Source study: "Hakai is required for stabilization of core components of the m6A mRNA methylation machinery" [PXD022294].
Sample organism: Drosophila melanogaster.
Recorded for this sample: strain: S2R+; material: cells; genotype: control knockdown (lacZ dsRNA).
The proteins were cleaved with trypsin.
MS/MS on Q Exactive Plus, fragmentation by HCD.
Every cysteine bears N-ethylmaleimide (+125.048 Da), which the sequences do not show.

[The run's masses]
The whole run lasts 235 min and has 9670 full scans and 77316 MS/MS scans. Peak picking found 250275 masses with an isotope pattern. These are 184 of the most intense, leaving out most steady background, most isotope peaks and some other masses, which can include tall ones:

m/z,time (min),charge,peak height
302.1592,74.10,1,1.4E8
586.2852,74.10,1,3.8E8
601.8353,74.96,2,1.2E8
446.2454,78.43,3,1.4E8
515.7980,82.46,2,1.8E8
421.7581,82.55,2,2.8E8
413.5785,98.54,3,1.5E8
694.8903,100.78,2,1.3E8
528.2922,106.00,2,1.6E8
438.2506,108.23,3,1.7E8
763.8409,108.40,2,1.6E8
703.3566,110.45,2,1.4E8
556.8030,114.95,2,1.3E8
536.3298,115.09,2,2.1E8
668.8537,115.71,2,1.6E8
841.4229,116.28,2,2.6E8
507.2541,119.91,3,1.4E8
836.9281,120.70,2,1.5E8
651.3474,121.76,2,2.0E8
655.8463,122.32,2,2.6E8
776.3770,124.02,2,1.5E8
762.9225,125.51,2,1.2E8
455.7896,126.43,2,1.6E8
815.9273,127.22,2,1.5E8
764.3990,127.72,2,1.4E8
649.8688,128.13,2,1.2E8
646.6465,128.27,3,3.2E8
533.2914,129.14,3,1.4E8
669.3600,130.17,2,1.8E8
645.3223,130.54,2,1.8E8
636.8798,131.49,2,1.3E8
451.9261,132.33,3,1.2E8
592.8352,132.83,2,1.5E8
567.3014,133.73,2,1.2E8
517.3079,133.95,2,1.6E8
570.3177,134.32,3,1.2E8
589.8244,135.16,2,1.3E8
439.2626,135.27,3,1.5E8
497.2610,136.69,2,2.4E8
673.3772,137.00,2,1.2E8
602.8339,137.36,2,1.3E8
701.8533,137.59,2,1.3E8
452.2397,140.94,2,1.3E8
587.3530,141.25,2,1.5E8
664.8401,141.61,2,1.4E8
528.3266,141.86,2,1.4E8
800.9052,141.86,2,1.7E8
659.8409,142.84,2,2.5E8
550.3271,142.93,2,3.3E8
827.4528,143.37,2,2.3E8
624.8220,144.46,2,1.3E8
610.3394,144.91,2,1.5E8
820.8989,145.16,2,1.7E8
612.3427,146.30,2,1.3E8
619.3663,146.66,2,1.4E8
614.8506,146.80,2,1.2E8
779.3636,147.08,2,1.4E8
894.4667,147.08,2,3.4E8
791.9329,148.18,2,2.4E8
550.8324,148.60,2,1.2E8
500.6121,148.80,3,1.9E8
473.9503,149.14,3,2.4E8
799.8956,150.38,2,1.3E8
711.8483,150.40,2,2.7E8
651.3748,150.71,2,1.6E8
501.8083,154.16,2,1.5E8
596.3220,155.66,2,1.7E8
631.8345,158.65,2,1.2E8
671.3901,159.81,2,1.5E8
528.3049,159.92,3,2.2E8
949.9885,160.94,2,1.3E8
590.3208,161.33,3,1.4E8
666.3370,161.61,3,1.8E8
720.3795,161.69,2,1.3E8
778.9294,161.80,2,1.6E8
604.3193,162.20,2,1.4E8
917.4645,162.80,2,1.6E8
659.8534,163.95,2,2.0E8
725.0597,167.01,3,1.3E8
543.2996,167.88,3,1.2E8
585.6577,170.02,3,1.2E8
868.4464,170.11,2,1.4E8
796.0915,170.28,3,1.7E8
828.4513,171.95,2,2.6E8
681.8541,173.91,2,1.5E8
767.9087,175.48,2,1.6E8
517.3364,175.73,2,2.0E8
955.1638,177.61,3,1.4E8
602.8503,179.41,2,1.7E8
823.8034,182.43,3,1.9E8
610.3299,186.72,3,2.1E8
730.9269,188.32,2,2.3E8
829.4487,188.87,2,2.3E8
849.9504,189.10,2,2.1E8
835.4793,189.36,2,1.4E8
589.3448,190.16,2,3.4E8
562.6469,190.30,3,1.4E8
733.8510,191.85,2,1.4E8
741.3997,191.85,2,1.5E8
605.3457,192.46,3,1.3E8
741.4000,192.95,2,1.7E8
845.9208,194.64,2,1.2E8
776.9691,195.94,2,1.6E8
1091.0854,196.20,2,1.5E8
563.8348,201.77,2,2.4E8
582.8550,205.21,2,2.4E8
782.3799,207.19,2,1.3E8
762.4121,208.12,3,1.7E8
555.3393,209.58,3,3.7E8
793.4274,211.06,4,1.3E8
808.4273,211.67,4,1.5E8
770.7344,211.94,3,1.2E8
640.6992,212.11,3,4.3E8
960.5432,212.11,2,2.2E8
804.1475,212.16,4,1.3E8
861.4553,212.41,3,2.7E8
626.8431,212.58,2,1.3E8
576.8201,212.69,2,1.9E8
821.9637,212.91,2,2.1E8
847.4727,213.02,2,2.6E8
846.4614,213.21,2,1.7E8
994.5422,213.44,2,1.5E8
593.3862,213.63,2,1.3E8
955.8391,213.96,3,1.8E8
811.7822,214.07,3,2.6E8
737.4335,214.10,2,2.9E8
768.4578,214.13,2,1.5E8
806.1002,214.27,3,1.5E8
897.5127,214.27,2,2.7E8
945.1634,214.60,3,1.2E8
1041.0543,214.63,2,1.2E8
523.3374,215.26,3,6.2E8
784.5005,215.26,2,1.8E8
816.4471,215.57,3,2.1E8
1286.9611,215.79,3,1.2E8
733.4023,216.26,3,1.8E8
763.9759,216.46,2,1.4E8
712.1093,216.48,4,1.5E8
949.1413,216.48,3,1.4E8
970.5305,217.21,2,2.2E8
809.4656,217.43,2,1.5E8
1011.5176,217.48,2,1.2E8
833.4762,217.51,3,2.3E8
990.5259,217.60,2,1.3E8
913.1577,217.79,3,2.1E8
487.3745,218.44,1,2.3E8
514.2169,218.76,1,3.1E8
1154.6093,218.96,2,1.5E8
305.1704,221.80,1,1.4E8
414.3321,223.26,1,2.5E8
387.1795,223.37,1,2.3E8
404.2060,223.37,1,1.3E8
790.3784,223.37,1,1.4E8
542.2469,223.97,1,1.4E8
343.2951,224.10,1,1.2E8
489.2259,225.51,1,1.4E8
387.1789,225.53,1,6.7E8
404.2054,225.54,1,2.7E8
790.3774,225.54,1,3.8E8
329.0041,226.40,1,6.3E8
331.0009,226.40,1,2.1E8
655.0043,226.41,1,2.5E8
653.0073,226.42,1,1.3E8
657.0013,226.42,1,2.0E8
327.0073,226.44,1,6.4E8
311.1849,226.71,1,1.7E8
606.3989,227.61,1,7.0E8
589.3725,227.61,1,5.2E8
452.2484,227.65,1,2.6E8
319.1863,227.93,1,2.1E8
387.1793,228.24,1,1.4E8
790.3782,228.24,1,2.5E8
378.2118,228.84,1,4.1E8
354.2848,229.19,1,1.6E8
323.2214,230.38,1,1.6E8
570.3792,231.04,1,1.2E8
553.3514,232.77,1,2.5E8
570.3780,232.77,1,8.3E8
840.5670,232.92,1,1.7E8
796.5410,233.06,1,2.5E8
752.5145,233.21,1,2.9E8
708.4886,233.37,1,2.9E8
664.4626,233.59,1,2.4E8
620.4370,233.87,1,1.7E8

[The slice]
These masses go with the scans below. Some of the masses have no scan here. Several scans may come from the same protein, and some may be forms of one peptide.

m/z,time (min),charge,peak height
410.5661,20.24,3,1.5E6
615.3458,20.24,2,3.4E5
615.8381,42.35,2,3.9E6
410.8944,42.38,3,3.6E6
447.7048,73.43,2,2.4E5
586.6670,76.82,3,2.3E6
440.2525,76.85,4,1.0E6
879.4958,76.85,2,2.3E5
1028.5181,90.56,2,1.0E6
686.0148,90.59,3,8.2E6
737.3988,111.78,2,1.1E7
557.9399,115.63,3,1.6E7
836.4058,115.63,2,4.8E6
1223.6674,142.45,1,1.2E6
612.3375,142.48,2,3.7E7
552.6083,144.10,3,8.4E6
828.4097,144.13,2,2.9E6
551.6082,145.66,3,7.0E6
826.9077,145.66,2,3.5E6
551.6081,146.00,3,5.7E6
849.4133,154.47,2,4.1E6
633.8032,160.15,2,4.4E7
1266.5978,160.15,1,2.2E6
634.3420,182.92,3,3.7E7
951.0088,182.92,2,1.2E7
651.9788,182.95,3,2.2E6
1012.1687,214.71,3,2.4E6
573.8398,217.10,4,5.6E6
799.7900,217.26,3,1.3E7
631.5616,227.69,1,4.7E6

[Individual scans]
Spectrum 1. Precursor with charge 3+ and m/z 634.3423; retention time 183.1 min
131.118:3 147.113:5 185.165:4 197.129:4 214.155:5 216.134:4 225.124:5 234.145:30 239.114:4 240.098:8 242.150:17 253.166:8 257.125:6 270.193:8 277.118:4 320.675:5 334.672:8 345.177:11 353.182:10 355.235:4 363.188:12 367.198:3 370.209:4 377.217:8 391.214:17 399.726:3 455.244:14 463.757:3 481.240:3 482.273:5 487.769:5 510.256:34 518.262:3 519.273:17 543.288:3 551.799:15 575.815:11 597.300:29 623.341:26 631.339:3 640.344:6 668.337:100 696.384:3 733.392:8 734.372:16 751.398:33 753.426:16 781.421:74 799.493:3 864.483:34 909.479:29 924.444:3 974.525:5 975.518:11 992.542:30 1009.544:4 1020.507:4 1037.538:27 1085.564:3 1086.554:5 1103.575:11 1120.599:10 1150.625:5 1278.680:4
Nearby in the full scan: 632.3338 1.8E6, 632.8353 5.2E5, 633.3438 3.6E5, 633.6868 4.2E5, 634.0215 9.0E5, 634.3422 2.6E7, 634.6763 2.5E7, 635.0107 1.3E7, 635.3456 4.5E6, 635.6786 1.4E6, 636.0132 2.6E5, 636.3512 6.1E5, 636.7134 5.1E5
Peptide matches:
#1 IRPDDALQQLQIFESK | confident, 99%
From: Dynein heavy chain, cytoplasmic (Dhc64C, P37276)
Matched peaks:
y1 147.113
LQ-CO internal 214.155
y2-H2O 216.134
y2 234.145
LQ internal 242.150
b2-NH3 253.166
QQ internal 257.125
b2 270.193
FE internal 277.118
b6^2 334.672
y3-H2O 345.177
LQI internal 355.235
y3 363.188
y6-H2O^2 367.198
LQQ internal 370.209
b7^2 391.214
b8^2 455.244
b4 482.273
y8-H2O^2 487.769
y4 510.256
QIFE internal 518.262
b9^2 519.273
y9-H2O^2 551.799
b10^2 575.815
b5 597.300
y5 623.341
a6 640.344
b6 668.337
b12^2 696.384
y6-H2O 733.392
y6-NH3 734.372
y6 751.398
a7 753.426
b7 781.421
y7 864.483
b8 909.479
y8-H2O 974.525
y8-NH3 975.518
y8 992.542
a9 1009.544
b9-NH3 1020.507
b9 1037.538
y9-NH3 1103.575
y9 1120.599
b10 1150.625
b11 1278.680

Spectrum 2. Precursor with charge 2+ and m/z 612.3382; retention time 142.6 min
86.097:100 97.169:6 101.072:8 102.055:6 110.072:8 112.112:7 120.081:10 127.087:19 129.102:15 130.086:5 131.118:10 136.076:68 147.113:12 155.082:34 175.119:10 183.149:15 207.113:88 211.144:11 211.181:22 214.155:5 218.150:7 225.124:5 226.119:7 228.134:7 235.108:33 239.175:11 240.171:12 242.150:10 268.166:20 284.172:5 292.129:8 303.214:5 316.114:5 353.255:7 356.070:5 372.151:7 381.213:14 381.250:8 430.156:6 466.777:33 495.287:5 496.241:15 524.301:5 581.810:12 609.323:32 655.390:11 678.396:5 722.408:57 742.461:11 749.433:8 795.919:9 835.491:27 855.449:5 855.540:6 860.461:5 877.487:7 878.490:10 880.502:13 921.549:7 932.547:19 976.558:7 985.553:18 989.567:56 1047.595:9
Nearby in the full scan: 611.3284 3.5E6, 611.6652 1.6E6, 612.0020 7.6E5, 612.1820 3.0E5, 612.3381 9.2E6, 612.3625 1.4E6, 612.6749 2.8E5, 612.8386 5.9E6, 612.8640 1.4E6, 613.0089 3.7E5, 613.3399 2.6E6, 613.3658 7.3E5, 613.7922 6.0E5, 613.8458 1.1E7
Peptide matches:
#1 AYGPIIIDYAK | confident, 99%
From: Dynein heavy chain, cytoplasmic (Dhc64C, P37276)
Matched peaks:
L/I immonium 86.097
GP-CO internal 127.087
y1-H2O 129.102
y1-NH3 130.086
Y immonium 136.076
y1 147.113
GP internal 155.082
PI-CO internal 183.149
a2 207.113
PI internal 211.144
y2 218.150
b2 235.108
GPI internal 268.166
b3 292.129
y3 381.213
GPII internal 381.250
y8^2 466.777
y9^2 495.287
y4 496.241
y5 609.323
y6 722.408
y7 835.491
y8 932.547
y9 989.567
Likely also present: IQNDEAIAVQAFVEKR, 3+, precursor 611.00. Ions: y1 175.119, b2 242.150, y2 303.214, y5 678.396, y6 749.433, y7 877.487, y8 976.558, y9 1047.595

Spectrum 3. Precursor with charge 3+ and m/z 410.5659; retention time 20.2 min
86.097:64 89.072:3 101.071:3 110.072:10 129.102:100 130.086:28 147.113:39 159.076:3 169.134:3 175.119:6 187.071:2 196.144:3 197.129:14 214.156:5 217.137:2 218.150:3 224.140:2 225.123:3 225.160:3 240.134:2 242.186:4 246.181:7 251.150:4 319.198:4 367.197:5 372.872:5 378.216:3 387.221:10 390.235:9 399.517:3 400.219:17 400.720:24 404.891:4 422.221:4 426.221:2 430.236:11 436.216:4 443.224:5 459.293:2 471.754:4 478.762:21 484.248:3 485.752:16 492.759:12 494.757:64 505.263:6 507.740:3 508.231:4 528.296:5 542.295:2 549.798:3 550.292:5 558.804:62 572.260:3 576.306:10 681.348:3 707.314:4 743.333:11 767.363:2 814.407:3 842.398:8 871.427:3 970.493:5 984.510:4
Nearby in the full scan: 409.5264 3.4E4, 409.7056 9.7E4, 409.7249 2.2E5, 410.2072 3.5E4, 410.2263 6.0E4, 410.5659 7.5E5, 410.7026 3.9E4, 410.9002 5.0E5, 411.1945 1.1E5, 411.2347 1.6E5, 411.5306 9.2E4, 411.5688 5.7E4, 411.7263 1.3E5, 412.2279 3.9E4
Peptide matches:
#1 LKEERDNVVK | confident, 99%
From: Dynein heavy chain, cytoplasmic (Dhc64C, P37276)
Matched peaks:
L/I immonium 86.097
y1-H2O 129.102
y1-NH3 130.086
y1 147.113
b2-NH3 225.160
b2 242.186
y2 246.181
y9^3 372.872
precursor-NH3^3 404.891
y7^2 430.236
b7^2 443.224
y4 459.293
b8-NH3^2 484.248
y8-H2O^2 485.752
b8^2 492.759
y8^2 494.757
b9^2 542.295
y9-H2O^2 549.798
y9-NH3^2 550.292
y9^2 558.804
y8-H2O 970.493
b8 984.510

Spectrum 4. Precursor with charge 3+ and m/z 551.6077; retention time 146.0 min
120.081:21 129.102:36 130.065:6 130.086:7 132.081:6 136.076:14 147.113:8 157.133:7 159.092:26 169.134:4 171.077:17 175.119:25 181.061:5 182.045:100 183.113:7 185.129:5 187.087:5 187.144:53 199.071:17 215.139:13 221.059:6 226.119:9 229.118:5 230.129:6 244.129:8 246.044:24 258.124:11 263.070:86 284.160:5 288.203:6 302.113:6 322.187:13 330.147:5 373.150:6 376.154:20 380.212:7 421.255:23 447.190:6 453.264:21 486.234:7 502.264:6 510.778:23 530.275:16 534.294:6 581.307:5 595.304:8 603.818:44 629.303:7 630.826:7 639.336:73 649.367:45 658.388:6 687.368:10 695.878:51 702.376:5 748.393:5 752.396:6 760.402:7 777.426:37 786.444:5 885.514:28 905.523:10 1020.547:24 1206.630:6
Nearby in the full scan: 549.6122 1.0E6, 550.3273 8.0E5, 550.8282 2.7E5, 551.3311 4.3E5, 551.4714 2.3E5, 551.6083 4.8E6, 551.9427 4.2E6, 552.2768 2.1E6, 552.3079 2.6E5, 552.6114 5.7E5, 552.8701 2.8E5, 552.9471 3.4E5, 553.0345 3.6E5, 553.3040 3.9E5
Peptide matches:
#1 DM[Oxidation]IAWDKQVEVFR | confident, 99%
From: Dynein heavy chain, cytoplasmic (Dhc64C, P37276)
Matched peaks:
F immonium 120.081
IA-CO internal 157.133
W immonium 159.092
y1 175.119
IA internal 185.129
b2-CH4SO 199.071
VE internal 229.118
AW-CO internal 230.129
DK internal 244.129
AW internal 258.124
b2 263.070
WD internal 302.113
y2 322.187
AWD internal 373.150
b3 376.154
y6-H2O^2 380.212
y3 421.255
b4 447.190
y7^2 453.264
IAWD internal 486.234
y8-NH3^2 502.264
y8^2 510.778
precursor-CH4SO^3 530.275
y9-NH3^2 595.304
y9^2 603.818
y10-NH3^2 630.826
y10^2 639.336
y5 649.367
y11-NH3^2 687.368
y11^2 695.878
y6-NH3 760.402
y6 777.426
y7 905.523
y8 1020.547
y9 1206.630

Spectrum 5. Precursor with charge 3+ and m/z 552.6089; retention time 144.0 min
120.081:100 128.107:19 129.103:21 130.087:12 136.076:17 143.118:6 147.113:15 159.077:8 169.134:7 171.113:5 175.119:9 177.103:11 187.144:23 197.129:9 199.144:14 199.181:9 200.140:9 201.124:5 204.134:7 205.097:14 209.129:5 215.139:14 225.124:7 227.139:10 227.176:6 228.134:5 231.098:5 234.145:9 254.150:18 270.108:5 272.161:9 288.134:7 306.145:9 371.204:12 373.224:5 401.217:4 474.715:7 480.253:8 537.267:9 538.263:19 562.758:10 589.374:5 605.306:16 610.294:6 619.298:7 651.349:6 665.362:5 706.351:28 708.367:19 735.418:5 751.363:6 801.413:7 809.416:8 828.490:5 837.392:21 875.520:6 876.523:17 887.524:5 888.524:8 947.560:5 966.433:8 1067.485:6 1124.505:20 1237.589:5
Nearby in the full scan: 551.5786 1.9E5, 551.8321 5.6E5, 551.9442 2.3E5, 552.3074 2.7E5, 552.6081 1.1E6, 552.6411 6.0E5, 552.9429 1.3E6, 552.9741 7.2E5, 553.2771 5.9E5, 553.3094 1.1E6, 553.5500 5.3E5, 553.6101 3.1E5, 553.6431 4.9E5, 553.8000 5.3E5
Peptide matches:
#1 FGTLLGTEMTSFHSK | confident, 99%
From: Dynein heavy chain, cytoplasmic (Dhc64C, P37276)
Matched peaks:
F immonium 120.081
y1-H2O 129.103
y1-NH3 130.087
LG-CO internal 143.118
y1 147.113
GT internal 159.077
LG internal 171.113
a2 177.103
TL-CO internal 187.144
TL-H2O internal 197.129
LL-CO internal 199.181
b2 205.097
TL internal 215.139
LL internal 227.176
TE internal 231.098
y2 234.145
GTL-H2O internal 254.150
GTL internal 272.161
b3-H2O 288.134
b3 306.145
y3 371.204
b4-H2O 401.217
y8-H2O^2 474.715
y10^2 562.758
y5 605.306
y11-H2O^2 610.294
y11^2 619.298
y6 706.351
b8-H2O 801.413
y7 837.392
y8 966.433
y9 1067.485
y10 1124.505
y11 1237.589

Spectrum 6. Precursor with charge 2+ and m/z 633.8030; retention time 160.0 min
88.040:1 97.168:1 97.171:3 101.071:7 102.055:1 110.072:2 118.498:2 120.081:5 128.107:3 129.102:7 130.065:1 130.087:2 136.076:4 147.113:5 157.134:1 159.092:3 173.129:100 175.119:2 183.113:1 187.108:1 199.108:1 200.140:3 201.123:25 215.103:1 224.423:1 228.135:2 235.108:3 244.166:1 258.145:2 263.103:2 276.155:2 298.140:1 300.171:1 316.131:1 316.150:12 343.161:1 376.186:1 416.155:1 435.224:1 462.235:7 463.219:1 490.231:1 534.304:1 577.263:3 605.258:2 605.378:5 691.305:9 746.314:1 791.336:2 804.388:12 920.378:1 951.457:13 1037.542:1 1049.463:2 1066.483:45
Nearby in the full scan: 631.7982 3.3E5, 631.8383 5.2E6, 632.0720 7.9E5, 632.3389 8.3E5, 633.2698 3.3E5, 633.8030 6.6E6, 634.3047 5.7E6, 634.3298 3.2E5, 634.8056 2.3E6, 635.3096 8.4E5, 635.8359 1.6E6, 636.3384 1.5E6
Peptide matches:
#1 TVDFLNDWEK | confident, 99%
From: Dynein heavy chain, cytoplasmic (Dhc64C, P37276)
Matched peaks:
D immonium 88.040
E immonium 102.055
F immonium 120.081
y1-H2O 129.102
y1-NH3 130.087
y1 147.113
W immonium 159.092
a2 173.129
b2-H2O 183.113
VD-CO internal 187.108
LN-CO internal 200.140
b2 201.123
VD internal 215.103
LN internal 228.135
DF-CO internal 235.108
y2-H2O 258.145
DF internal 263.103
y2 276.155
b3-H2O 298.140
WE internal 316.131
b3 316.150
LND internal 343.161
DFL internal 376.186
NDW internal 416.155
a4 435.224
y3 462.235
b4 463.219
DFLN internal 490.231
y4 577.263
y5 691.305
y6 804.388
y7 951.457
y8-NH3 1049.463
y8 1066.483

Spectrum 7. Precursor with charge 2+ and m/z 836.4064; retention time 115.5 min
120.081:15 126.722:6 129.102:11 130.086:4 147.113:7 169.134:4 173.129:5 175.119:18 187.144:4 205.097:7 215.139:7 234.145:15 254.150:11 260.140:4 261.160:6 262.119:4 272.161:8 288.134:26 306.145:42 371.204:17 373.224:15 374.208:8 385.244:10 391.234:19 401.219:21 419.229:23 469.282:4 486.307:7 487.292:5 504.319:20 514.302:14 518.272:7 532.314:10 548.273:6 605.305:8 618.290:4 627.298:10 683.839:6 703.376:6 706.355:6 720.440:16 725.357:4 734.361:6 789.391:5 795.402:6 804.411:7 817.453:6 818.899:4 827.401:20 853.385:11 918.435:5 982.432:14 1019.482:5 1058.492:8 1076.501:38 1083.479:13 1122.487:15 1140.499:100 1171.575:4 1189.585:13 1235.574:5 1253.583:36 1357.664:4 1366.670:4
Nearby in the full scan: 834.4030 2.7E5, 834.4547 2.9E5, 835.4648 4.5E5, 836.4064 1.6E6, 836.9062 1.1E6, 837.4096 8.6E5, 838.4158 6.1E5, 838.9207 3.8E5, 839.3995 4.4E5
Compared with scan 5, the neutral mass is about 15.99 Da heavier. Recurring here: that scan's b2, b3, y1, y2, y3, y5 and y6. Moved by the same mass: scan 5's y7 to 853.385, y8 to 982.432, y9 to 1083.479, y10 to 1140.499, y11 to 1253.583.
Peptide matches:
#1 FGTLLGTEM[Oxidation]TSFHSK | confident, 99%
From: Dynein heavy chain, cytoplasmic (Dhc64C, P37276)
Matched peaks:
F immonium 120.081
y1-H2O 129.102
y1-NH3 130.086
y1 147.113
TL-CO internal 187.144
b2 205.097
TL internal 215.139
y2 234.145
GTL-H2O internal 254.150
GTL internal 272.161
b3-H2O 288.134
b3 306.145
y3 371.204
GTLL internal 385.244
a4 391.234
b4-H2O 401.219
b4 419.229
a5 504.319
b5-H2O 514.302
y4 518.272
b5 532.314
y5 605.305
y11-H2O^2 618.290
y11^2 627.298
y12^2 683.839
y6 706.355
y13-H2O^2 725.357
y13^2 734.361
y7-CH4SO 789.391
precursor-CH4SO^2 804.411
precursor-H2O^2 827.401
y7 853.385
y8-CH4SO 918.435
y8 982.432
y9-CH4SO 1019.482
y10-CH4SO 1076.501
y9 1083.479
y10-H2O 1122.487
y10 1140.499
y11-CH4SO 1189.585
y11-H2O 1235.574
y11 1253.583
y12 1366.670

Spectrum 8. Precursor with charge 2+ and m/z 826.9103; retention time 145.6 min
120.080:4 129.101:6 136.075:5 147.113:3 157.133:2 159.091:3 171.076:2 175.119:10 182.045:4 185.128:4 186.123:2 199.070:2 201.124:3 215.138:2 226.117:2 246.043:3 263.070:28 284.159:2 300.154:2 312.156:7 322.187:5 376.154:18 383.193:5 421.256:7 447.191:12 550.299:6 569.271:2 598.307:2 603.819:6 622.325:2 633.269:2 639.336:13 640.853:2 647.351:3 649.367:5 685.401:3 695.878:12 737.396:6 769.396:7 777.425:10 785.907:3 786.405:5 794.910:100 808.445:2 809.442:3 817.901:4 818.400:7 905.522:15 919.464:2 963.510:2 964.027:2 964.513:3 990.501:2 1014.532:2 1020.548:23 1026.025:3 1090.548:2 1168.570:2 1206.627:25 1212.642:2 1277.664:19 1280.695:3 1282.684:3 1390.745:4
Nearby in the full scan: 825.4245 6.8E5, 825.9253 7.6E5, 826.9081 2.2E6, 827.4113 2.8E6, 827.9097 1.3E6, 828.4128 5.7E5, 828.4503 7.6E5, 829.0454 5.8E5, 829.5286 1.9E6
Same neutral mass as scan 4, at another charge and at about the same time. The peaks in common include that scan's y5, y6, y7, y8, y9, y9^2, y10^2 and y11^2.
Peptide matches:
#1 DM[Oxidation]IAWDKQVEVFR | confident, 99%
From: Dynein heavy chain, cytoplasmic (Dhc64C, P37276)
Matched peaks:
F immonium 120.080
IA-CO internal 157.133
W immonium 159.091
y1 175.119
IA internal 185.128
b2-CH4SO 199.070
b2 263.070
b3-CH4SO 312.156
y2 322.187
b3 376.154
b4-CH4SO 383.193
y3 421.256
b4 447.191
y4 550.299
b5-CH4SO 569.271
y9^2 603.819
b5 633.269
y10^2 639.336
y5 649.367
y11^2 695.878
y12-CH4SO^2 737.396
y12^2 769.396
y6 777.425
precursor-CH4SO^2 794.910
precursor-H2O^2 817.901
precursor-NH3^2 818.400
y7 905.522
y8 1020.548
b10-CH4SO 1168.570
y9 1206.627
y10 1277.664
y11 1390.745

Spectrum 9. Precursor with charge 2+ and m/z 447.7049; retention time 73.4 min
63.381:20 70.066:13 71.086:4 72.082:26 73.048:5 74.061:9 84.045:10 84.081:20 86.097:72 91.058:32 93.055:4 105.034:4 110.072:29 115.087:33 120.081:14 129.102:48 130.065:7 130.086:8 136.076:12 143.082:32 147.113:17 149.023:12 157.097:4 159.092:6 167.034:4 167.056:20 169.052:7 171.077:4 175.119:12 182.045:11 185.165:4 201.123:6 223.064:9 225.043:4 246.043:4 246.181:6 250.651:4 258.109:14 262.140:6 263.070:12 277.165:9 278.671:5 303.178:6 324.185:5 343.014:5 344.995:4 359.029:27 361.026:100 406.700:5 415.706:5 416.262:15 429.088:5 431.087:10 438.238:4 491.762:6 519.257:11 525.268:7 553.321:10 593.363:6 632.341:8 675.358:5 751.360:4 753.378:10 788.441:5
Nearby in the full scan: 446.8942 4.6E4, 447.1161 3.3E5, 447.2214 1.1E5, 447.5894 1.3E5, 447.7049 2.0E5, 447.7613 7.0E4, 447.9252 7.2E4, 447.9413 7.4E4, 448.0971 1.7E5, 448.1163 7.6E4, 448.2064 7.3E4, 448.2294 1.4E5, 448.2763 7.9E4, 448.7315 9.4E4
Compared with scan 4, this peptide measures about 758.41 Da lighter. Recurring here: that scan's b2. Shifted by that mass: that scan's y7 to 147.113 (y1 here), y8 to 262.140 (y2 here).
Peptide matches:
#1 DM[Oxidation]IAWDK | tentative, 55%
From: Dynein heavy chain, cytoplasmic (Dhc64C, P37276), if the peptide is right
Matched peaks:
K-NH3 immonium 84.081
L/I immonium 86.097
y1-H2O 129.102
y1-NH3 130.086
y1 147.113
W immonium 159.092
y2 262.140
b2 263.070
precursor-CH4SO^2 415.706
y4 519.257
y5 632.341
Likely also present: TGNRVFLHIQR, 3+, precursor 447.59. Ions: y1 175.119, y2 303.178, y3 416.262, y4 553.321, b6 675.358, b7 788.441

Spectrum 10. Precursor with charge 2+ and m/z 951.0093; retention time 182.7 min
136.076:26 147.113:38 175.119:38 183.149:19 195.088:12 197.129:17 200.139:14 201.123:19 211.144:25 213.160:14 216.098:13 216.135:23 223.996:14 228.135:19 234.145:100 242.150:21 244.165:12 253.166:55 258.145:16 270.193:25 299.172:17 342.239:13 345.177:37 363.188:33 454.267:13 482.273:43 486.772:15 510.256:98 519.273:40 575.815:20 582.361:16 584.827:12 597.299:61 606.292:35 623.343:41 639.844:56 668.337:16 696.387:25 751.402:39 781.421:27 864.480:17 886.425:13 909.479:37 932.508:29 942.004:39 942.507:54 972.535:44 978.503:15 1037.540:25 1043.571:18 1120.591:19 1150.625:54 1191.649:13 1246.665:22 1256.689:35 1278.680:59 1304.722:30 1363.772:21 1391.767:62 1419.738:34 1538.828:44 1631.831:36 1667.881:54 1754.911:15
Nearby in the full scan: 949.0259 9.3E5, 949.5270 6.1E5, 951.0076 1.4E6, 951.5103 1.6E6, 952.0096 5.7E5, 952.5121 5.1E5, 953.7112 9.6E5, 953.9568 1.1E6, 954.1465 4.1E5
The same neutral mass as scan 1, in a different charge state and at about the same time. Recurring here: scan 1's b12^2, y1, y2, y3, y4, y5, y6 and y7.
Peptide matches:
#1 IRPDDALQQLQIFESK | confident, 99%
From: Dynein heavy chain, cytoplasmic (Dhc64C, P37276)
Matched peaks:
y1 147.113
y2-H2O 216.135
y2 234.145
LQ internal 242.150
b2-NH3 253.166
b2 270.193
y3-H2O 345.177
y3 363.188
b4 482.273
y4 510.256
b9^2 519.273
b10^2 575.815
b5 597.299
y5 623.343
b11^2 639.844
b6 668.337
b12^2 696.387
y6 751.402
b7 781.421
y7 864.480
b8 909.479
precursor-H2O^2 942.004
precursor-NH3^2 942.507
b9 1037.540
b10 1150.625
b11 1278.680
y11 1304.722
a12 1363.772
b12 1391.767
y12 1419.738
b13 1538.828
y14 1631.831
b14 1667.881
b15 1754.911

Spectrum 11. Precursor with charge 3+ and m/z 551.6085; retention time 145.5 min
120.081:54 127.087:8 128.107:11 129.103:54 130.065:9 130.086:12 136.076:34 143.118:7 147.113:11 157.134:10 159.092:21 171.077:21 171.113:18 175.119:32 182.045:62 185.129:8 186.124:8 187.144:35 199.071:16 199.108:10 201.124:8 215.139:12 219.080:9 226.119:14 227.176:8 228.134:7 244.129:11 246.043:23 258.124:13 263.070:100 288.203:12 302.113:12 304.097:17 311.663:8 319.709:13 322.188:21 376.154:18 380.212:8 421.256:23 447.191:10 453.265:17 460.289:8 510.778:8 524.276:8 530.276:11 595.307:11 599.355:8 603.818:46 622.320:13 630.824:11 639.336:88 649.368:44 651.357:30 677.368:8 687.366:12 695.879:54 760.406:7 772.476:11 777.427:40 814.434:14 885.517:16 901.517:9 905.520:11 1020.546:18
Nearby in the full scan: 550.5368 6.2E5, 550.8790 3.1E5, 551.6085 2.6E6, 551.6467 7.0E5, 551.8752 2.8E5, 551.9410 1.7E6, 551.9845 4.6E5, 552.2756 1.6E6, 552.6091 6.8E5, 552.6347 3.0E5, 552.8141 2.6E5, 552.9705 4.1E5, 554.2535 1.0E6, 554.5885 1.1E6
Same neutral mass as scan 8, in a different charge state and at about the same time. The peaks in common include scan 8's y3, y5, y6, y7, y8, y9^2, y10^2 and y11^2.
Peptide matches:
#1 DM[Oxidation]IAWDKQVEVFR | confident, 99%
From: Dynein heavy chain, cytoplasmic (Dhc64C, P37276)
Matched peaks:
F immonium 120.081
IA-CO internal 157.134
W immonium 159.092
y1 175.119
IA internal 185.129
b2-CH4SO 199.071
QV internal 228.134
DK internal 244.129
AW internal 258.124
b2 263.070
WD internal 302.113
y2 322.188
b3 376.154
y6-H2O^2 380.212
y3 421.256
b4 447.191
y7^2 453.265
y8^2 510.778
precursor-CH4SO^3 530.276
y9-NH3^2 595.307
y9^2 603.818
y10-NH3^2 630.824
y10^2 639.336
y5 649.368
y11-NH3^2 687.366
y11^2 695.879
y6-NH3 760.406
y6 777.427
y7 905.520
y8 1020.546

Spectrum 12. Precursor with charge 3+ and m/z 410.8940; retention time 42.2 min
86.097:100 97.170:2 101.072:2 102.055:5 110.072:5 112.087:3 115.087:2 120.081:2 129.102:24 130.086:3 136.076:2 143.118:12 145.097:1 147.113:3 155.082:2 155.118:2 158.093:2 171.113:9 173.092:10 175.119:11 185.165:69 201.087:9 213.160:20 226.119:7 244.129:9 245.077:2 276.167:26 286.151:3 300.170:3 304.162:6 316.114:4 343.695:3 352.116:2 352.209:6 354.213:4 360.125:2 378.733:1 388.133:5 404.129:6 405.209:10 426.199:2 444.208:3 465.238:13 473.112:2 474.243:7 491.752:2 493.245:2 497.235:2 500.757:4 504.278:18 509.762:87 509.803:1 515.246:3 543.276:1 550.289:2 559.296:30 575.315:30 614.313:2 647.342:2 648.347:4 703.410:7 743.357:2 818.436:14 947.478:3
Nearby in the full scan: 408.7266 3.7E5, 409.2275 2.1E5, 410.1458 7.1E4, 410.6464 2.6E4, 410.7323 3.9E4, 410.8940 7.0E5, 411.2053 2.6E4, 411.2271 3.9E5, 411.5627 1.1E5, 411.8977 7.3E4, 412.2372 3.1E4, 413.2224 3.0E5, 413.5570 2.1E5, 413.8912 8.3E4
Peptide matches:
#1 IVAEDKAVETR | confident, 99%
From: Dynein heavy chain, cytoplasmic (Dhc64C, P37276)
Matched peaks:
L/I immonium 86.097
E immonium 102.055
R-NH3 immonium 112.087
VA-CO internal 143.118
y1-NH3 158.093
VA internal 171.113
AE-CO internal 173.092
y1 175.119
a2 185.165
AE internal 201.087
b2 213.160
y4-NH3^2 244.129
ED internal 245.077
y2 276.167
AED internal 316.114
y6-NH3^2 343.695
y6^2 352.209
y3 405.209
AEDK internal 444.208
y8-H2O^2 465.238
y8^2 474.243
y9-H2O^2 500.757
y4 504.278
y9^2 509.762
y10-H2O^2 550.289
y10^2 559.296
y5 575.315
y6 703.410
y7 818.436
y8 947.478

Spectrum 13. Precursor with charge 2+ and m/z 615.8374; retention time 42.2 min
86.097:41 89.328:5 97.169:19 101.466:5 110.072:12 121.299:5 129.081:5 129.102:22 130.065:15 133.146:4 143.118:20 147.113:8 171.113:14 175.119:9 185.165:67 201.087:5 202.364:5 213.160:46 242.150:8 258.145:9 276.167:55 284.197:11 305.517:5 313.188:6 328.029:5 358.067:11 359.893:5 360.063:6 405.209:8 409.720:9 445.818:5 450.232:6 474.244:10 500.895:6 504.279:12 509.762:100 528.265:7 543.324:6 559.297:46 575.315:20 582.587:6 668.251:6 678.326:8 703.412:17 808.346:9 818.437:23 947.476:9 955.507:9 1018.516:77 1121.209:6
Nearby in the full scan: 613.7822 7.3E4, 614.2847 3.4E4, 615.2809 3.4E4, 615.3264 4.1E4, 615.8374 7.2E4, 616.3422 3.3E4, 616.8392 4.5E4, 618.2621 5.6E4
Same neutral mass as scan 12, at another charge and at about the same time. Shared peaks include scan 12's y4, y5, y6, y7, y8, y8^2, y9^2 and y10^2.
Peptide matches:
#1 IVAEDKAVETR | confident, 99%
From: Dynein heavy chain, cytoplasmic (Dhc64C, P37276)
Matched peaks:
L/I immonium 86.097
VA-CO internal 143.118
VA internal 171.113
y1 175.119
a2 185.165
AE internal 201.087
b2 213.160
y2 276.167
b3 284.197
y3 405.209
y7^2 409.720
y8^2 474.244
y4 504.279
y9^2 509.762
b5 528.265
y10^2 559.297
y5 575.315
y6 703.412
y7 818.437
y8 947.476
b9 955.507
y9 1018.516

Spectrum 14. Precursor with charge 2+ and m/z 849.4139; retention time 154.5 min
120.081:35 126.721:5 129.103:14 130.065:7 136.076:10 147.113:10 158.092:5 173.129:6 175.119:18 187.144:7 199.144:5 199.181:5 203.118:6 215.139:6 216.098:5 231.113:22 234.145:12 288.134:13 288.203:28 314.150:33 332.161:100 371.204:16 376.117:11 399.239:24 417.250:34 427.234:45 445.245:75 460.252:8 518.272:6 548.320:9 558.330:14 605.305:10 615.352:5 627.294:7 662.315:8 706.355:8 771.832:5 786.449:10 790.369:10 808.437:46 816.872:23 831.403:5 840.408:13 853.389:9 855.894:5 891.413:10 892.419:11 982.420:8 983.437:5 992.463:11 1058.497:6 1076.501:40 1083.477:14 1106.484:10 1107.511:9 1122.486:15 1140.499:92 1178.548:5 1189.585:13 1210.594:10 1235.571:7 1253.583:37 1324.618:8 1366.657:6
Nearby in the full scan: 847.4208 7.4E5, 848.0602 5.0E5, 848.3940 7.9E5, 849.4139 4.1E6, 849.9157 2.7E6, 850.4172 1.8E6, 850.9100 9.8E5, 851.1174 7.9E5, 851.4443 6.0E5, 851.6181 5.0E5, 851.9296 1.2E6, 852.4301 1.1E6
Compared with scan 7, the neutral mass is about 26.02 Da heavier. Recurring here: scan 7's y5, y6, y7, y9, y10, y11, y11^2 and y12. Moved by the same mass: that scan's b2 to 231.113, b3 to 332.161, b4 to 445.245, b5 to 558.330.
Peptide matches:
#1 [Delta:H(2)C(2)]-FGTLLGTEM[Oxidation]TSFHSK | fairly confident, 90%
From: Dynein heavy chain, cytoplasmic (Dhc64C, P37276)
Matched peaks:
F immonium 120.081
y1-H2O 129.103
y1 147.113
TL-CO internal 187.144
a2 203.118
TL internal 215.139
b2 231.113
y2 234.145
b3-H2O 314.150
b3 332.161
y3 371.204
a4 417.250
b4-H2O 427.234
b4 445.245
y4 518.272
b5 558.330
y5 605.305
b6 615.352
y11^2 627.294
y6 706.355
precursor-H2O^2 840.408
y7 853.389
y10-CH4SO 1076.501
y9 1083.477
y10-H2O 1122.486
y10 1140.499
y11-CH4SO 1189.585
y11-H2O 1235.571
y11 1253.583
y12 1366.657

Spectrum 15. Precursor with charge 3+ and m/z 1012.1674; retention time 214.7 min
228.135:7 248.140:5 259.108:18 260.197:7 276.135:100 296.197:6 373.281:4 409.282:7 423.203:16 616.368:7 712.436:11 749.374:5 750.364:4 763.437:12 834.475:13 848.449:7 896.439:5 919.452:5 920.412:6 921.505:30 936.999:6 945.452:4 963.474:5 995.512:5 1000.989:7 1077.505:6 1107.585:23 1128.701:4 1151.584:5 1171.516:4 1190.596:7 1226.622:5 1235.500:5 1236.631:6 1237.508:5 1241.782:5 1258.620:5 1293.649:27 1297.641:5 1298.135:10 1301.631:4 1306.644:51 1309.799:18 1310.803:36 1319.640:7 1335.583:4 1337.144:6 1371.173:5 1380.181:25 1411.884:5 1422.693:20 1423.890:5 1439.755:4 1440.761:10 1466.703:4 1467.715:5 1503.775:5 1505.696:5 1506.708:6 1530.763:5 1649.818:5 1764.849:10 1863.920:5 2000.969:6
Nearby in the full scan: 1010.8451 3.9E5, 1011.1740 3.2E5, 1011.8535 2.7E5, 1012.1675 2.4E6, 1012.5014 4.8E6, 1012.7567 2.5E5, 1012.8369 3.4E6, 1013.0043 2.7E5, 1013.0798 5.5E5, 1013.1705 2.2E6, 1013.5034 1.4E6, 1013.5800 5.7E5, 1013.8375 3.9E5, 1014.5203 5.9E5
Peptide matches:
#1 FQFPNTWLHVDNIEGEWSAFNEIIK | confident, 99%
From: Dynein heavy chain, cytoplasmic (Dhc64C, P37276)
Matched peaks:
NI internal 228.135
a2 248.140
b2-NH3 259.108
y2 260.197
b2 276.135
y3 373.281
b3 423.203
y5 616.368
PNTWLH internal 749.374
b12^2 750.364
y6 763.437
y7 834.475
y8 921.505
y17^2 1000.989
y9 1107.585
y10 1236.631
y11 1293.649
y22-H2O^2 1297.641
y22-NH3^2 1298.135
y22^2 1306.644
y23-H2O^2 1371.173
y23^2 1380.181
y12 1422.693
y14 1649.818
y15 1764.849
y16 1863.920
y17 2000.969

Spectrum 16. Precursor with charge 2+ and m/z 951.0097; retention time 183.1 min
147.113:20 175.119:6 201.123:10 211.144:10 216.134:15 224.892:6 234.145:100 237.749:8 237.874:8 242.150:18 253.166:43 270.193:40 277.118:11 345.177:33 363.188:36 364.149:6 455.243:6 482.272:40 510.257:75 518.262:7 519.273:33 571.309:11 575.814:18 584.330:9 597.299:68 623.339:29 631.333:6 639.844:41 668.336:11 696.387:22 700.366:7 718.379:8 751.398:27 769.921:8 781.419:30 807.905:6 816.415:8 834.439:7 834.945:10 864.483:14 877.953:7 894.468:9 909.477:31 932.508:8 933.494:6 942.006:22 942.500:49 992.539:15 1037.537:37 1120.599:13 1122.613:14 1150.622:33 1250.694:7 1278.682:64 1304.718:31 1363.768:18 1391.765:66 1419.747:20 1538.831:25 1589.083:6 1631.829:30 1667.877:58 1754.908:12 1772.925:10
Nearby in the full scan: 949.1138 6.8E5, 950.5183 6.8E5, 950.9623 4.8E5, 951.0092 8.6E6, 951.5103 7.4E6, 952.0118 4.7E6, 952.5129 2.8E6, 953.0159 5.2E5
Same neutral mass as scan 1, at another charge and at about the same time. The peaks in common include scan 1's y2, y3, y4, y5, y6, y7, y8 and y9.
Peptide matches:
#1 IRPDDALQQLQIFESK | confident, 99%
From: Dynein heavy chain, cytoplasmic (Dhc64C, P37276)
Matched peaks:
y1 147.113
y2-H2O 216.134
y2 234.145
LQ internal 242.150
b2-NH3 253.166
b2 270.193
FE internal 277.118
y3-H2O 345.177
y3 363.188
FES internal 364.149
b8^2 455.243
b4 482.272
y4 510.257
QIFE internal 518.262
b9^2 519.273
b10^2 575.814
b5 597.299
y5 623.339
b11-NH3^2 631.333
b11^2 639.844
b6 668.336
b12^2 696.387
y6 751.398
b13^2 769.921
b7 781.419
y14-NH3^2 807.905
y14^2 816.415
b14^2 834.439
b14^2 iso1 834.945
y7 864.483
b15^2 877.953
y15^2 894.468
b8 909.477
precursor-H2O^2 942.006
precursor-NH3^2 942.500
y8 992.539
b9 1037.537
y9 1120.599
b10 1150.622
a11 1250.694
b11 1278.682
y11 1304.718
a12 1363.768
b12 1391.765
y12 1419.747
b13 1538.831
y14 1631.829
b14 1667.877
b15 1754.908

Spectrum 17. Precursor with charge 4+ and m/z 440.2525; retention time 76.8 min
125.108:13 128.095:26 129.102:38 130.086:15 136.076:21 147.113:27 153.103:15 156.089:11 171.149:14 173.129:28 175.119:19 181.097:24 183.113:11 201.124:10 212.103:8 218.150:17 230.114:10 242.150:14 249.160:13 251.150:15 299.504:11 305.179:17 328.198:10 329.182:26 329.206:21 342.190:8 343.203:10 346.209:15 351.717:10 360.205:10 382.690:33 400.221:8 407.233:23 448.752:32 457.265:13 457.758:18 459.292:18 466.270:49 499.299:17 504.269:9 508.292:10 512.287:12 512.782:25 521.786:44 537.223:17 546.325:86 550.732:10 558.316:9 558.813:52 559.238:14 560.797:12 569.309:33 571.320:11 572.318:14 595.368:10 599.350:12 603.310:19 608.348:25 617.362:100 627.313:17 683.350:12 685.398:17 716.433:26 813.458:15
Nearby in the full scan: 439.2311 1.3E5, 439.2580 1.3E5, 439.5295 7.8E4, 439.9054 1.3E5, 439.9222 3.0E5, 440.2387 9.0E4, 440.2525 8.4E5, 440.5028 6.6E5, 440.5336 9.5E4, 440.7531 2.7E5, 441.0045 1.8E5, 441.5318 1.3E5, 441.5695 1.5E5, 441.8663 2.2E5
Peptide matches:
#1 RKDTAIQTQVASLQAK | confident, 99%
From: Dynein heavy chain, cytoplasmic (Dhc64C, P37276)
Matched peaks:
y1-H2O 129.102
y1-NH3 130.086
y1 147.113
y2-NH3 201.124
QT-H2O internal 212.103
y2 218.150
QT internal 230.114
IQ internal 242.150
y3-H2O 328.198
y3-NH3 329.182
b6^2 343.203
y3 346.209
TQVA internal 400.221
b7^2 407.233
b8-H2O^2 448.752
b8^2 457.758
y4 459.292
b9-H2O^2 512.782
b9^2 521.786
y5 546.325
b10^2 571.320
b5 572.318
y6-H2O 599.350
y6 617.362
b6 685.398
y7 716.433
b7 813.458

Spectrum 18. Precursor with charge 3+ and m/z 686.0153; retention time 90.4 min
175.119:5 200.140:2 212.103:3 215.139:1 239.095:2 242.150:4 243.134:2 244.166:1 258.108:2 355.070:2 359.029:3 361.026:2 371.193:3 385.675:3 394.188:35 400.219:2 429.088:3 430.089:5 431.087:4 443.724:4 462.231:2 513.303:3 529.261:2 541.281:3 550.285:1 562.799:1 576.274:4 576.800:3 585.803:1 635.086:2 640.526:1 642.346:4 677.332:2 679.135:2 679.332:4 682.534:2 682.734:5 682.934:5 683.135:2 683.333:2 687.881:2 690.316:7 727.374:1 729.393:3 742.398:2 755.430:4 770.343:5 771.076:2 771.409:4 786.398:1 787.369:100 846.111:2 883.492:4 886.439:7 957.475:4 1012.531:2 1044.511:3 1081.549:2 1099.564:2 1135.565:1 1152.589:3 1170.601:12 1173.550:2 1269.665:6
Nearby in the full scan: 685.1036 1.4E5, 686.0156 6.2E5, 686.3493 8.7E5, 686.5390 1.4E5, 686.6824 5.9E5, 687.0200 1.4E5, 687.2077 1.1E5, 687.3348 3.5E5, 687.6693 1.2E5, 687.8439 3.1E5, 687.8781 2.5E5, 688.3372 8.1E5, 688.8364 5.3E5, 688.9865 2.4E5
Peptide matches:
#1 AKEALELQESAVPNNSAER | confident, 99%
From: Dynein heavy chain, cytoplasmic (Dhc64C, P37276)
Matched peaks:
y1 175.119
b2 200.140
PN internal 212.103
LE-CO internal 215.139
LQ internal 242.150
LE internal 243.134
QE internal 258.108
ELQ internal 371.193
y7-NH3^2 385.675
y7^2 394.188
b4 400.219
y8^2 443.724
y4 462.231
b5 513.303
b10-H2O^2 541.281
b10^2 550.285
y5 576.274
b11-H2O^2 576.800
b11^2 585.803
b6 642.346
y6 690.316
b7 755.430
y7-NH3 770.343
y7 787.369
b8 883.492
y8 886.439
y9 957.475
b9 1012.531
y10 1044.511
b10-H2O 1081.549
b10 1099.564
b11-H2O 1152.589
b11 1170.601
y11 1173.550
b12 1269.665

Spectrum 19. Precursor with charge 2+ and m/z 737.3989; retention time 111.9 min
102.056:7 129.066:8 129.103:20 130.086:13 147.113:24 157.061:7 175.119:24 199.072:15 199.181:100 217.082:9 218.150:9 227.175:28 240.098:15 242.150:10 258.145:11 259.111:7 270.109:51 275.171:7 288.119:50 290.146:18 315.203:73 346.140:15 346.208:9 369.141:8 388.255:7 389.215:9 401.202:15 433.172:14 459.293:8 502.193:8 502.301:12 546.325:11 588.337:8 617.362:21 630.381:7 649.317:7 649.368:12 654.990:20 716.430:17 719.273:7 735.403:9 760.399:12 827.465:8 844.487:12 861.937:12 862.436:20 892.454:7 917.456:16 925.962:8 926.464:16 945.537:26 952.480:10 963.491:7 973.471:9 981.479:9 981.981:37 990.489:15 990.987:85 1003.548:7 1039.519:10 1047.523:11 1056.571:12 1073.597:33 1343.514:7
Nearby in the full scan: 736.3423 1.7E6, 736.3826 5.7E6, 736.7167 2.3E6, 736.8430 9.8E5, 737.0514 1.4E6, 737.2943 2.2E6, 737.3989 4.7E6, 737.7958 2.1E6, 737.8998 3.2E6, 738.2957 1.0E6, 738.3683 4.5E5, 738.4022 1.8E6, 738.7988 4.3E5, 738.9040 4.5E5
Against scan 17, this peptide measures about 284.20 Da lighter. The peaks in common include that scan's y1, y2, y3, y4, y5, y6 and y7. Moved by the same mass: that scan's b5 to 288.119 (b3 here), b6 to 401.202 (b4 here).
Peptide matches:
#1 DTAIQTQVASLQAK | confident, 99%
From: Dynein heavy chain, cytoplasmic (Dhc64C, P37276)
Matched peaks:
y1-H2O 129.103
y1-NH3 130.086
y1 147.113
b2-H2O 199.072
b2 217.082
y2 218.150
VAS internal 258.145
b3-H2O 270.109
b3 288.119
y3 346.208
b4 401.202
y4 459.293
y5 546.325
y6 617.362
y7 716.430
y8-NH3 827.465
y8 844.487
y9 945.537
y10-NH3 1056.571
y10 1073.597

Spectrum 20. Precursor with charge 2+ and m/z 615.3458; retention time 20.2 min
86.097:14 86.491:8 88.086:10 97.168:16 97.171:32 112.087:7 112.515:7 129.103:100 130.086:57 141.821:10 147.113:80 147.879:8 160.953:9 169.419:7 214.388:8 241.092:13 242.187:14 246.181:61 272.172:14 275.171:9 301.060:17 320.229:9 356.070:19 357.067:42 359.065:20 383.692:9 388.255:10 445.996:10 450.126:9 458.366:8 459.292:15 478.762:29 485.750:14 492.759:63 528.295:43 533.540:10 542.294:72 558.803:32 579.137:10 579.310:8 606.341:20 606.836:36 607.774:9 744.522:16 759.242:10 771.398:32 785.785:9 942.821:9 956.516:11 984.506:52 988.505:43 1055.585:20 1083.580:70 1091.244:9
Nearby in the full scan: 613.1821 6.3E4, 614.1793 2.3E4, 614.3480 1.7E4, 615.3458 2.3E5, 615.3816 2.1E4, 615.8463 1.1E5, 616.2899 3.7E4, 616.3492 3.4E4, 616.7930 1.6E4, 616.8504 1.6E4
Same neutral mass as scan 3, in a different charge state and at about the same time. The peaks in common include that scan's b2, b8, b8^2, b9^2, y1, y2, y4 and y9^2.
Peptide matches:
#1 LKEERDNVVK | confident, 98%
From: Dynein heavy chain, cytoplasmic (Dhc64C, P37276)
Matched peaks:
L/I immonium 86.097
R-NH3 immonium 112.087
y1-H2O 129.103
y1-NH3 130.086
y1 147.113
b2 242.187
y2 246.181
y4 459.292
y8-H2O^2 485.750
b8^2 492.759
b9^2 542.294
y9^2 558.803
precursor-H2O^2 606.341
precursor-NH3^2 606.836
b6 771.398
a8 956.516
b8 984.506
y8 988.505
a9 1055.585
b9 1083.580

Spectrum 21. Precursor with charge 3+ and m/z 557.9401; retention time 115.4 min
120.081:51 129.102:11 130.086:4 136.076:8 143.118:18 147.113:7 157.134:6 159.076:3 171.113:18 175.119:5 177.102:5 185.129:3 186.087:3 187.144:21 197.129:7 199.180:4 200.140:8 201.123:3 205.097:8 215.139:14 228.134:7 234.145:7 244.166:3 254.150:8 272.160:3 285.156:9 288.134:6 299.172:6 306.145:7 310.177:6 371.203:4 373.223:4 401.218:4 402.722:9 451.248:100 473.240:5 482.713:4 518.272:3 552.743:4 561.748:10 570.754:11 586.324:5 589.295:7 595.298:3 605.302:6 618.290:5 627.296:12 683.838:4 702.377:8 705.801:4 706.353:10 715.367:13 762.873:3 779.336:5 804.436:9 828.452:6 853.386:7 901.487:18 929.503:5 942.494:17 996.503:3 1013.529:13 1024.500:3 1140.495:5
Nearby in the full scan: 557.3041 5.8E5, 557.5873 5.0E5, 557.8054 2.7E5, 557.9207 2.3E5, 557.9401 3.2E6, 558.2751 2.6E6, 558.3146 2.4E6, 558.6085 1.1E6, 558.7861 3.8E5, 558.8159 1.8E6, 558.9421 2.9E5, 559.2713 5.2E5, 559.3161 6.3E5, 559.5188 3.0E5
The same neutral mass as scan 7, in a different charge state and at about the same time. Recurring here: scan 7's y3, y4, y5, y6, y7, y10, y11^2 and y12^2.
Peptide matches:
#1 FGTLLGTEM[Oxidation]TSFHSK | confident, 99%
From: Dynein heavy chain, cytoplasmic (Dhc64C, P37276)
Matched peaks:
F immonium 120.081
y1-H2O 129.102
y1-NH3 130.086
y1 147.113
a2 177.102
b2 205.097
y2 234.145
GTL-H2O internal 254.150
GTL internal 272.160
b3-H2O 288.134
b3 306.145
y3 371.203
b4-H2O 401.218
y8-H2O^2 482.713
y4 518.272
y10-H2O^2 561.748
y10^2 570.754
y11-CH4SO^2 595.298
y5 605.302
y11-H2O^2 618.290
y11^2 627.296
y12^2 683.838
y6 706.353
y14^2 762.873
y7 853.386
y10 1140.495
Likely also present: VANIELYYK, 2+, precursor 556.80. Ions: b2 171.113, b3 285.156, y2 310.177, y3 473.240, y4 586.324, y5 715.367, y6 828.452, y7 942.494, y8 1013.529

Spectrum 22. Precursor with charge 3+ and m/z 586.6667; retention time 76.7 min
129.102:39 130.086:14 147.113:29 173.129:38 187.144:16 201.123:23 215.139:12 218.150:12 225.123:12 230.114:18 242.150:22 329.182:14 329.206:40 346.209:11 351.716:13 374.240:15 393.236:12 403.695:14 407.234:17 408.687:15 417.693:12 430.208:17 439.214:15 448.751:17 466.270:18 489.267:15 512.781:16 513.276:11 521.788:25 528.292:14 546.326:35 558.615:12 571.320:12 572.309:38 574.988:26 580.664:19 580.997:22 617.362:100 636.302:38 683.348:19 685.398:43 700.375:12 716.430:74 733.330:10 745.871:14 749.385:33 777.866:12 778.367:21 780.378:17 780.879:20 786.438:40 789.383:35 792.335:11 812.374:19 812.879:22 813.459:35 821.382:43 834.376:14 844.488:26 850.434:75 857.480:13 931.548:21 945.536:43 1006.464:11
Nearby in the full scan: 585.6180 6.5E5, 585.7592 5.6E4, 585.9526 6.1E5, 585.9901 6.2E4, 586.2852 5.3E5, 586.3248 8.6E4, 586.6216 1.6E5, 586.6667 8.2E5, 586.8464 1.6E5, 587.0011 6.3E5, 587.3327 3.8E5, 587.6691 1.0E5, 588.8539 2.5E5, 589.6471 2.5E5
The same neutral mass as scan 17, in a different charge state and at about the same time. Recurring here: scan 17's b9^2, b10^2, y1, y2, y3, y5, y6 and y7.
Peptide matches:
#1 RKDTAIQTQVASLQAK | confident, 99%
From: Dynein heavy chain, cytoplasmic (Dhc64C, P37276)
Matched peaks:
y1-H2O 129.102
y1-NH3 130.086
y1 147.113
y2-NH3 201.123
y2 218.150
QT internal 230.114
IQ internal 242.150
y3-NH3 329.182
y3 346.209
b7^2 407.234
b8-H2O^2 448.751
b9-H2O^2 512.781
b9-NH3^2 513.276
b9^2 521.788
y10-H2O^2 528.292
y5 546.326
b10^2 571.320
precursor-H2O^3 580.664
precursor-NH3^3 580.997
y6 617.362
b6 685.398
y7 716.430
b7 813.459
y8 844.488
y9 945.536
Likely also present: LSNRDM[Oxidation]TATLM[Oxidation]DNLK, 3+, precursor 585.62. Ions: y3 374.240, y4 489.267, y5 636.302, b6 733.330, y6 749.385, b7 834.376, y7 850.434, b9 1006.464

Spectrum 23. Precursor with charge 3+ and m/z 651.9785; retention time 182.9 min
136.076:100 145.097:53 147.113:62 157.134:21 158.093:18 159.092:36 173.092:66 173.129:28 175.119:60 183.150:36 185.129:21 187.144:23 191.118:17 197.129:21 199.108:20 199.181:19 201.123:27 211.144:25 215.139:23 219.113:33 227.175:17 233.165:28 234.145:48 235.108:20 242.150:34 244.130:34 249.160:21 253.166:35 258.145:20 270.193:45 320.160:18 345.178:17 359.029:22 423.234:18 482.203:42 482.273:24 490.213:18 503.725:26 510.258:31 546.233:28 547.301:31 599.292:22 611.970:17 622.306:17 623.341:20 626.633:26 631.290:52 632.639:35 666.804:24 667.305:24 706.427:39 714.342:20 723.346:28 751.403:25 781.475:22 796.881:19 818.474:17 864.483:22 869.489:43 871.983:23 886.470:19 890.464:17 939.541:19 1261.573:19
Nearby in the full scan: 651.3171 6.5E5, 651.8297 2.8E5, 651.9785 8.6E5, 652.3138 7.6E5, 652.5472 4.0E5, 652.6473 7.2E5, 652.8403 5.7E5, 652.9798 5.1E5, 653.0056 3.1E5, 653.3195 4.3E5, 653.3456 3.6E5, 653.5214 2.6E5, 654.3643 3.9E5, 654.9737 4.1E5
Compared with scan 1, the neutral mass is about 52.91 Da heavier. Shared peaks include that scan's b2, b4, y1, y2, y4, y5, y6 and y7.
Peptide matches:
#1 IRPDDALQQLQIFESK, carrying an iron(III) ion in place of three protons (+52.911 Da) at an undetermined site | fairly confident, 90%
From: Dynein heavy chain, cytoplasmic (Dhc64C, P37276)
Matched peaks:
y1 147.113
y3-H2O^2 173.092
b3-H2O^2 175.119
y2 234.145
b2-NH3 253.166
b2 270.193
y3-H2O 345.178
b4 482.273
y4 510.258
y5 623.341
y6 751.403
y7 864.483

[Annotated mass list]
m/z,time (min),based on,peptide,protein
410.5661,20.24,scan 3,LKEERDNVVK,Dhc64C
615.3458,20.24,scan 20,LKEERDNVVK,Dhc64C
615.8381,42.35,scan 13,IVAEDKAVETR,Dhc64C
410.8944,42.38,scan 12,IVAEDKAVETR,Dhc64C
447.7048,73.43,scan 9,DM[Oxidation]IAWDK (uncertain),"Dhc64C, if the peptide is right"
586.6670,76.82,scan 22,RKDTAIQTQVASLQAK,Dhc64C
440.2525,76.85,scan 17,RKDTAIQTQVASLQAK,Dhc64C
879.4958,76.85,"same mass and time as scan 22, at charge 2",RKDTAIQTQVASLQAK,Dhc64C
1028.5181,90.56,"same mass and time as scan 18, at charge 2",AKEALELQESAVPNNSAER,Dhc64C
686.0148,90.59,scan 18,AKEALELQESAVPNNSAER,Dhc64C
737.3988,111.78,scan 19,DTAIQTQVASLQAK,Dhc64C
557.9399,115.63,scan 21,FGTLLGTEM[Oxidation]TSFHSK,Dhc64C
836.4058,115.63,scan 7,FGTLLGTEM[Oxidation]TSFHSK,Dhc64C
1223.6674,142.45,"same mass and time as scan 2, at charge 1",AYGPIIIDYAK,Dhc64C
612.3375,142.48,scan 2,AYGPIIIDYAK,Dhc64C
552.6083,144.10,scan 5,FGTLLGTEMTSFHSK,Dhc64C
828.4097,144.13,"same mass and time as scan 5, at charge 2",FGTLLGTEMTSFHSK,Dhc64C
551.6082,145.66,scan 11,DM[Oxidation]IAWDKQVEVFR,Dhc64C
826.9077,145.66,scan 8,DM[Oxidation]IAWDKQVEVFR,Dhc64C
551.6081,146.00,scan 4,DM[Oxidation]IAWDKQVEVFR,Dhc64C
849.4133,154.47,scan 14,[Delta:H(2)C(2)]-FGTLLGTEM[Oxidation]TSFHSK,Dhc64C
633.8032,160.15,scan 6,TVDFLNDWEK,Dhc64C
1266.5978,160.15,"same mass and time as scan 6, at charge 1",TVDFLNDWEK,Dhc64C
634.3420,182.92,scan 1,IRPDDALQQLQIFESK,Dhc64C
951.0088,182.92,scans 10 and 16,IRPDDALQQLQIFESK,Dhc64C
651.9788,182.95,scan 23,IRPDDALQQLQIFESK with an iron(III) ion in place of three protons (+52.911 Da); the site is not settled,Dhc64C
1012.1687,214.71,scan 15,FQFPNTWLHVDNIEGEWSAFNEIIK,Dhc64C
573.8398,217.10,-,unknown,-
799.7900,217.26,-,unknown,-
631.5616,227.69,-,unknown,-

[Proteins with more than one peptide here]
- Scans 1, 2, 3, 4, 5, 6, 7, 8, 10, 11, 12, 13, 14, 15, 16, 17, 18, 19, 20, 21, 22 and 23: 11 peptides of Dynein heavy chain, cytoplasmic (Dhc64C, P37276). These scans cover residues 1091-1101, 1121-1135, 1169-1181, 1192-1253, 1261-1276 and 1280-1308 of its 4639 residues. Scan 9 may belong here too.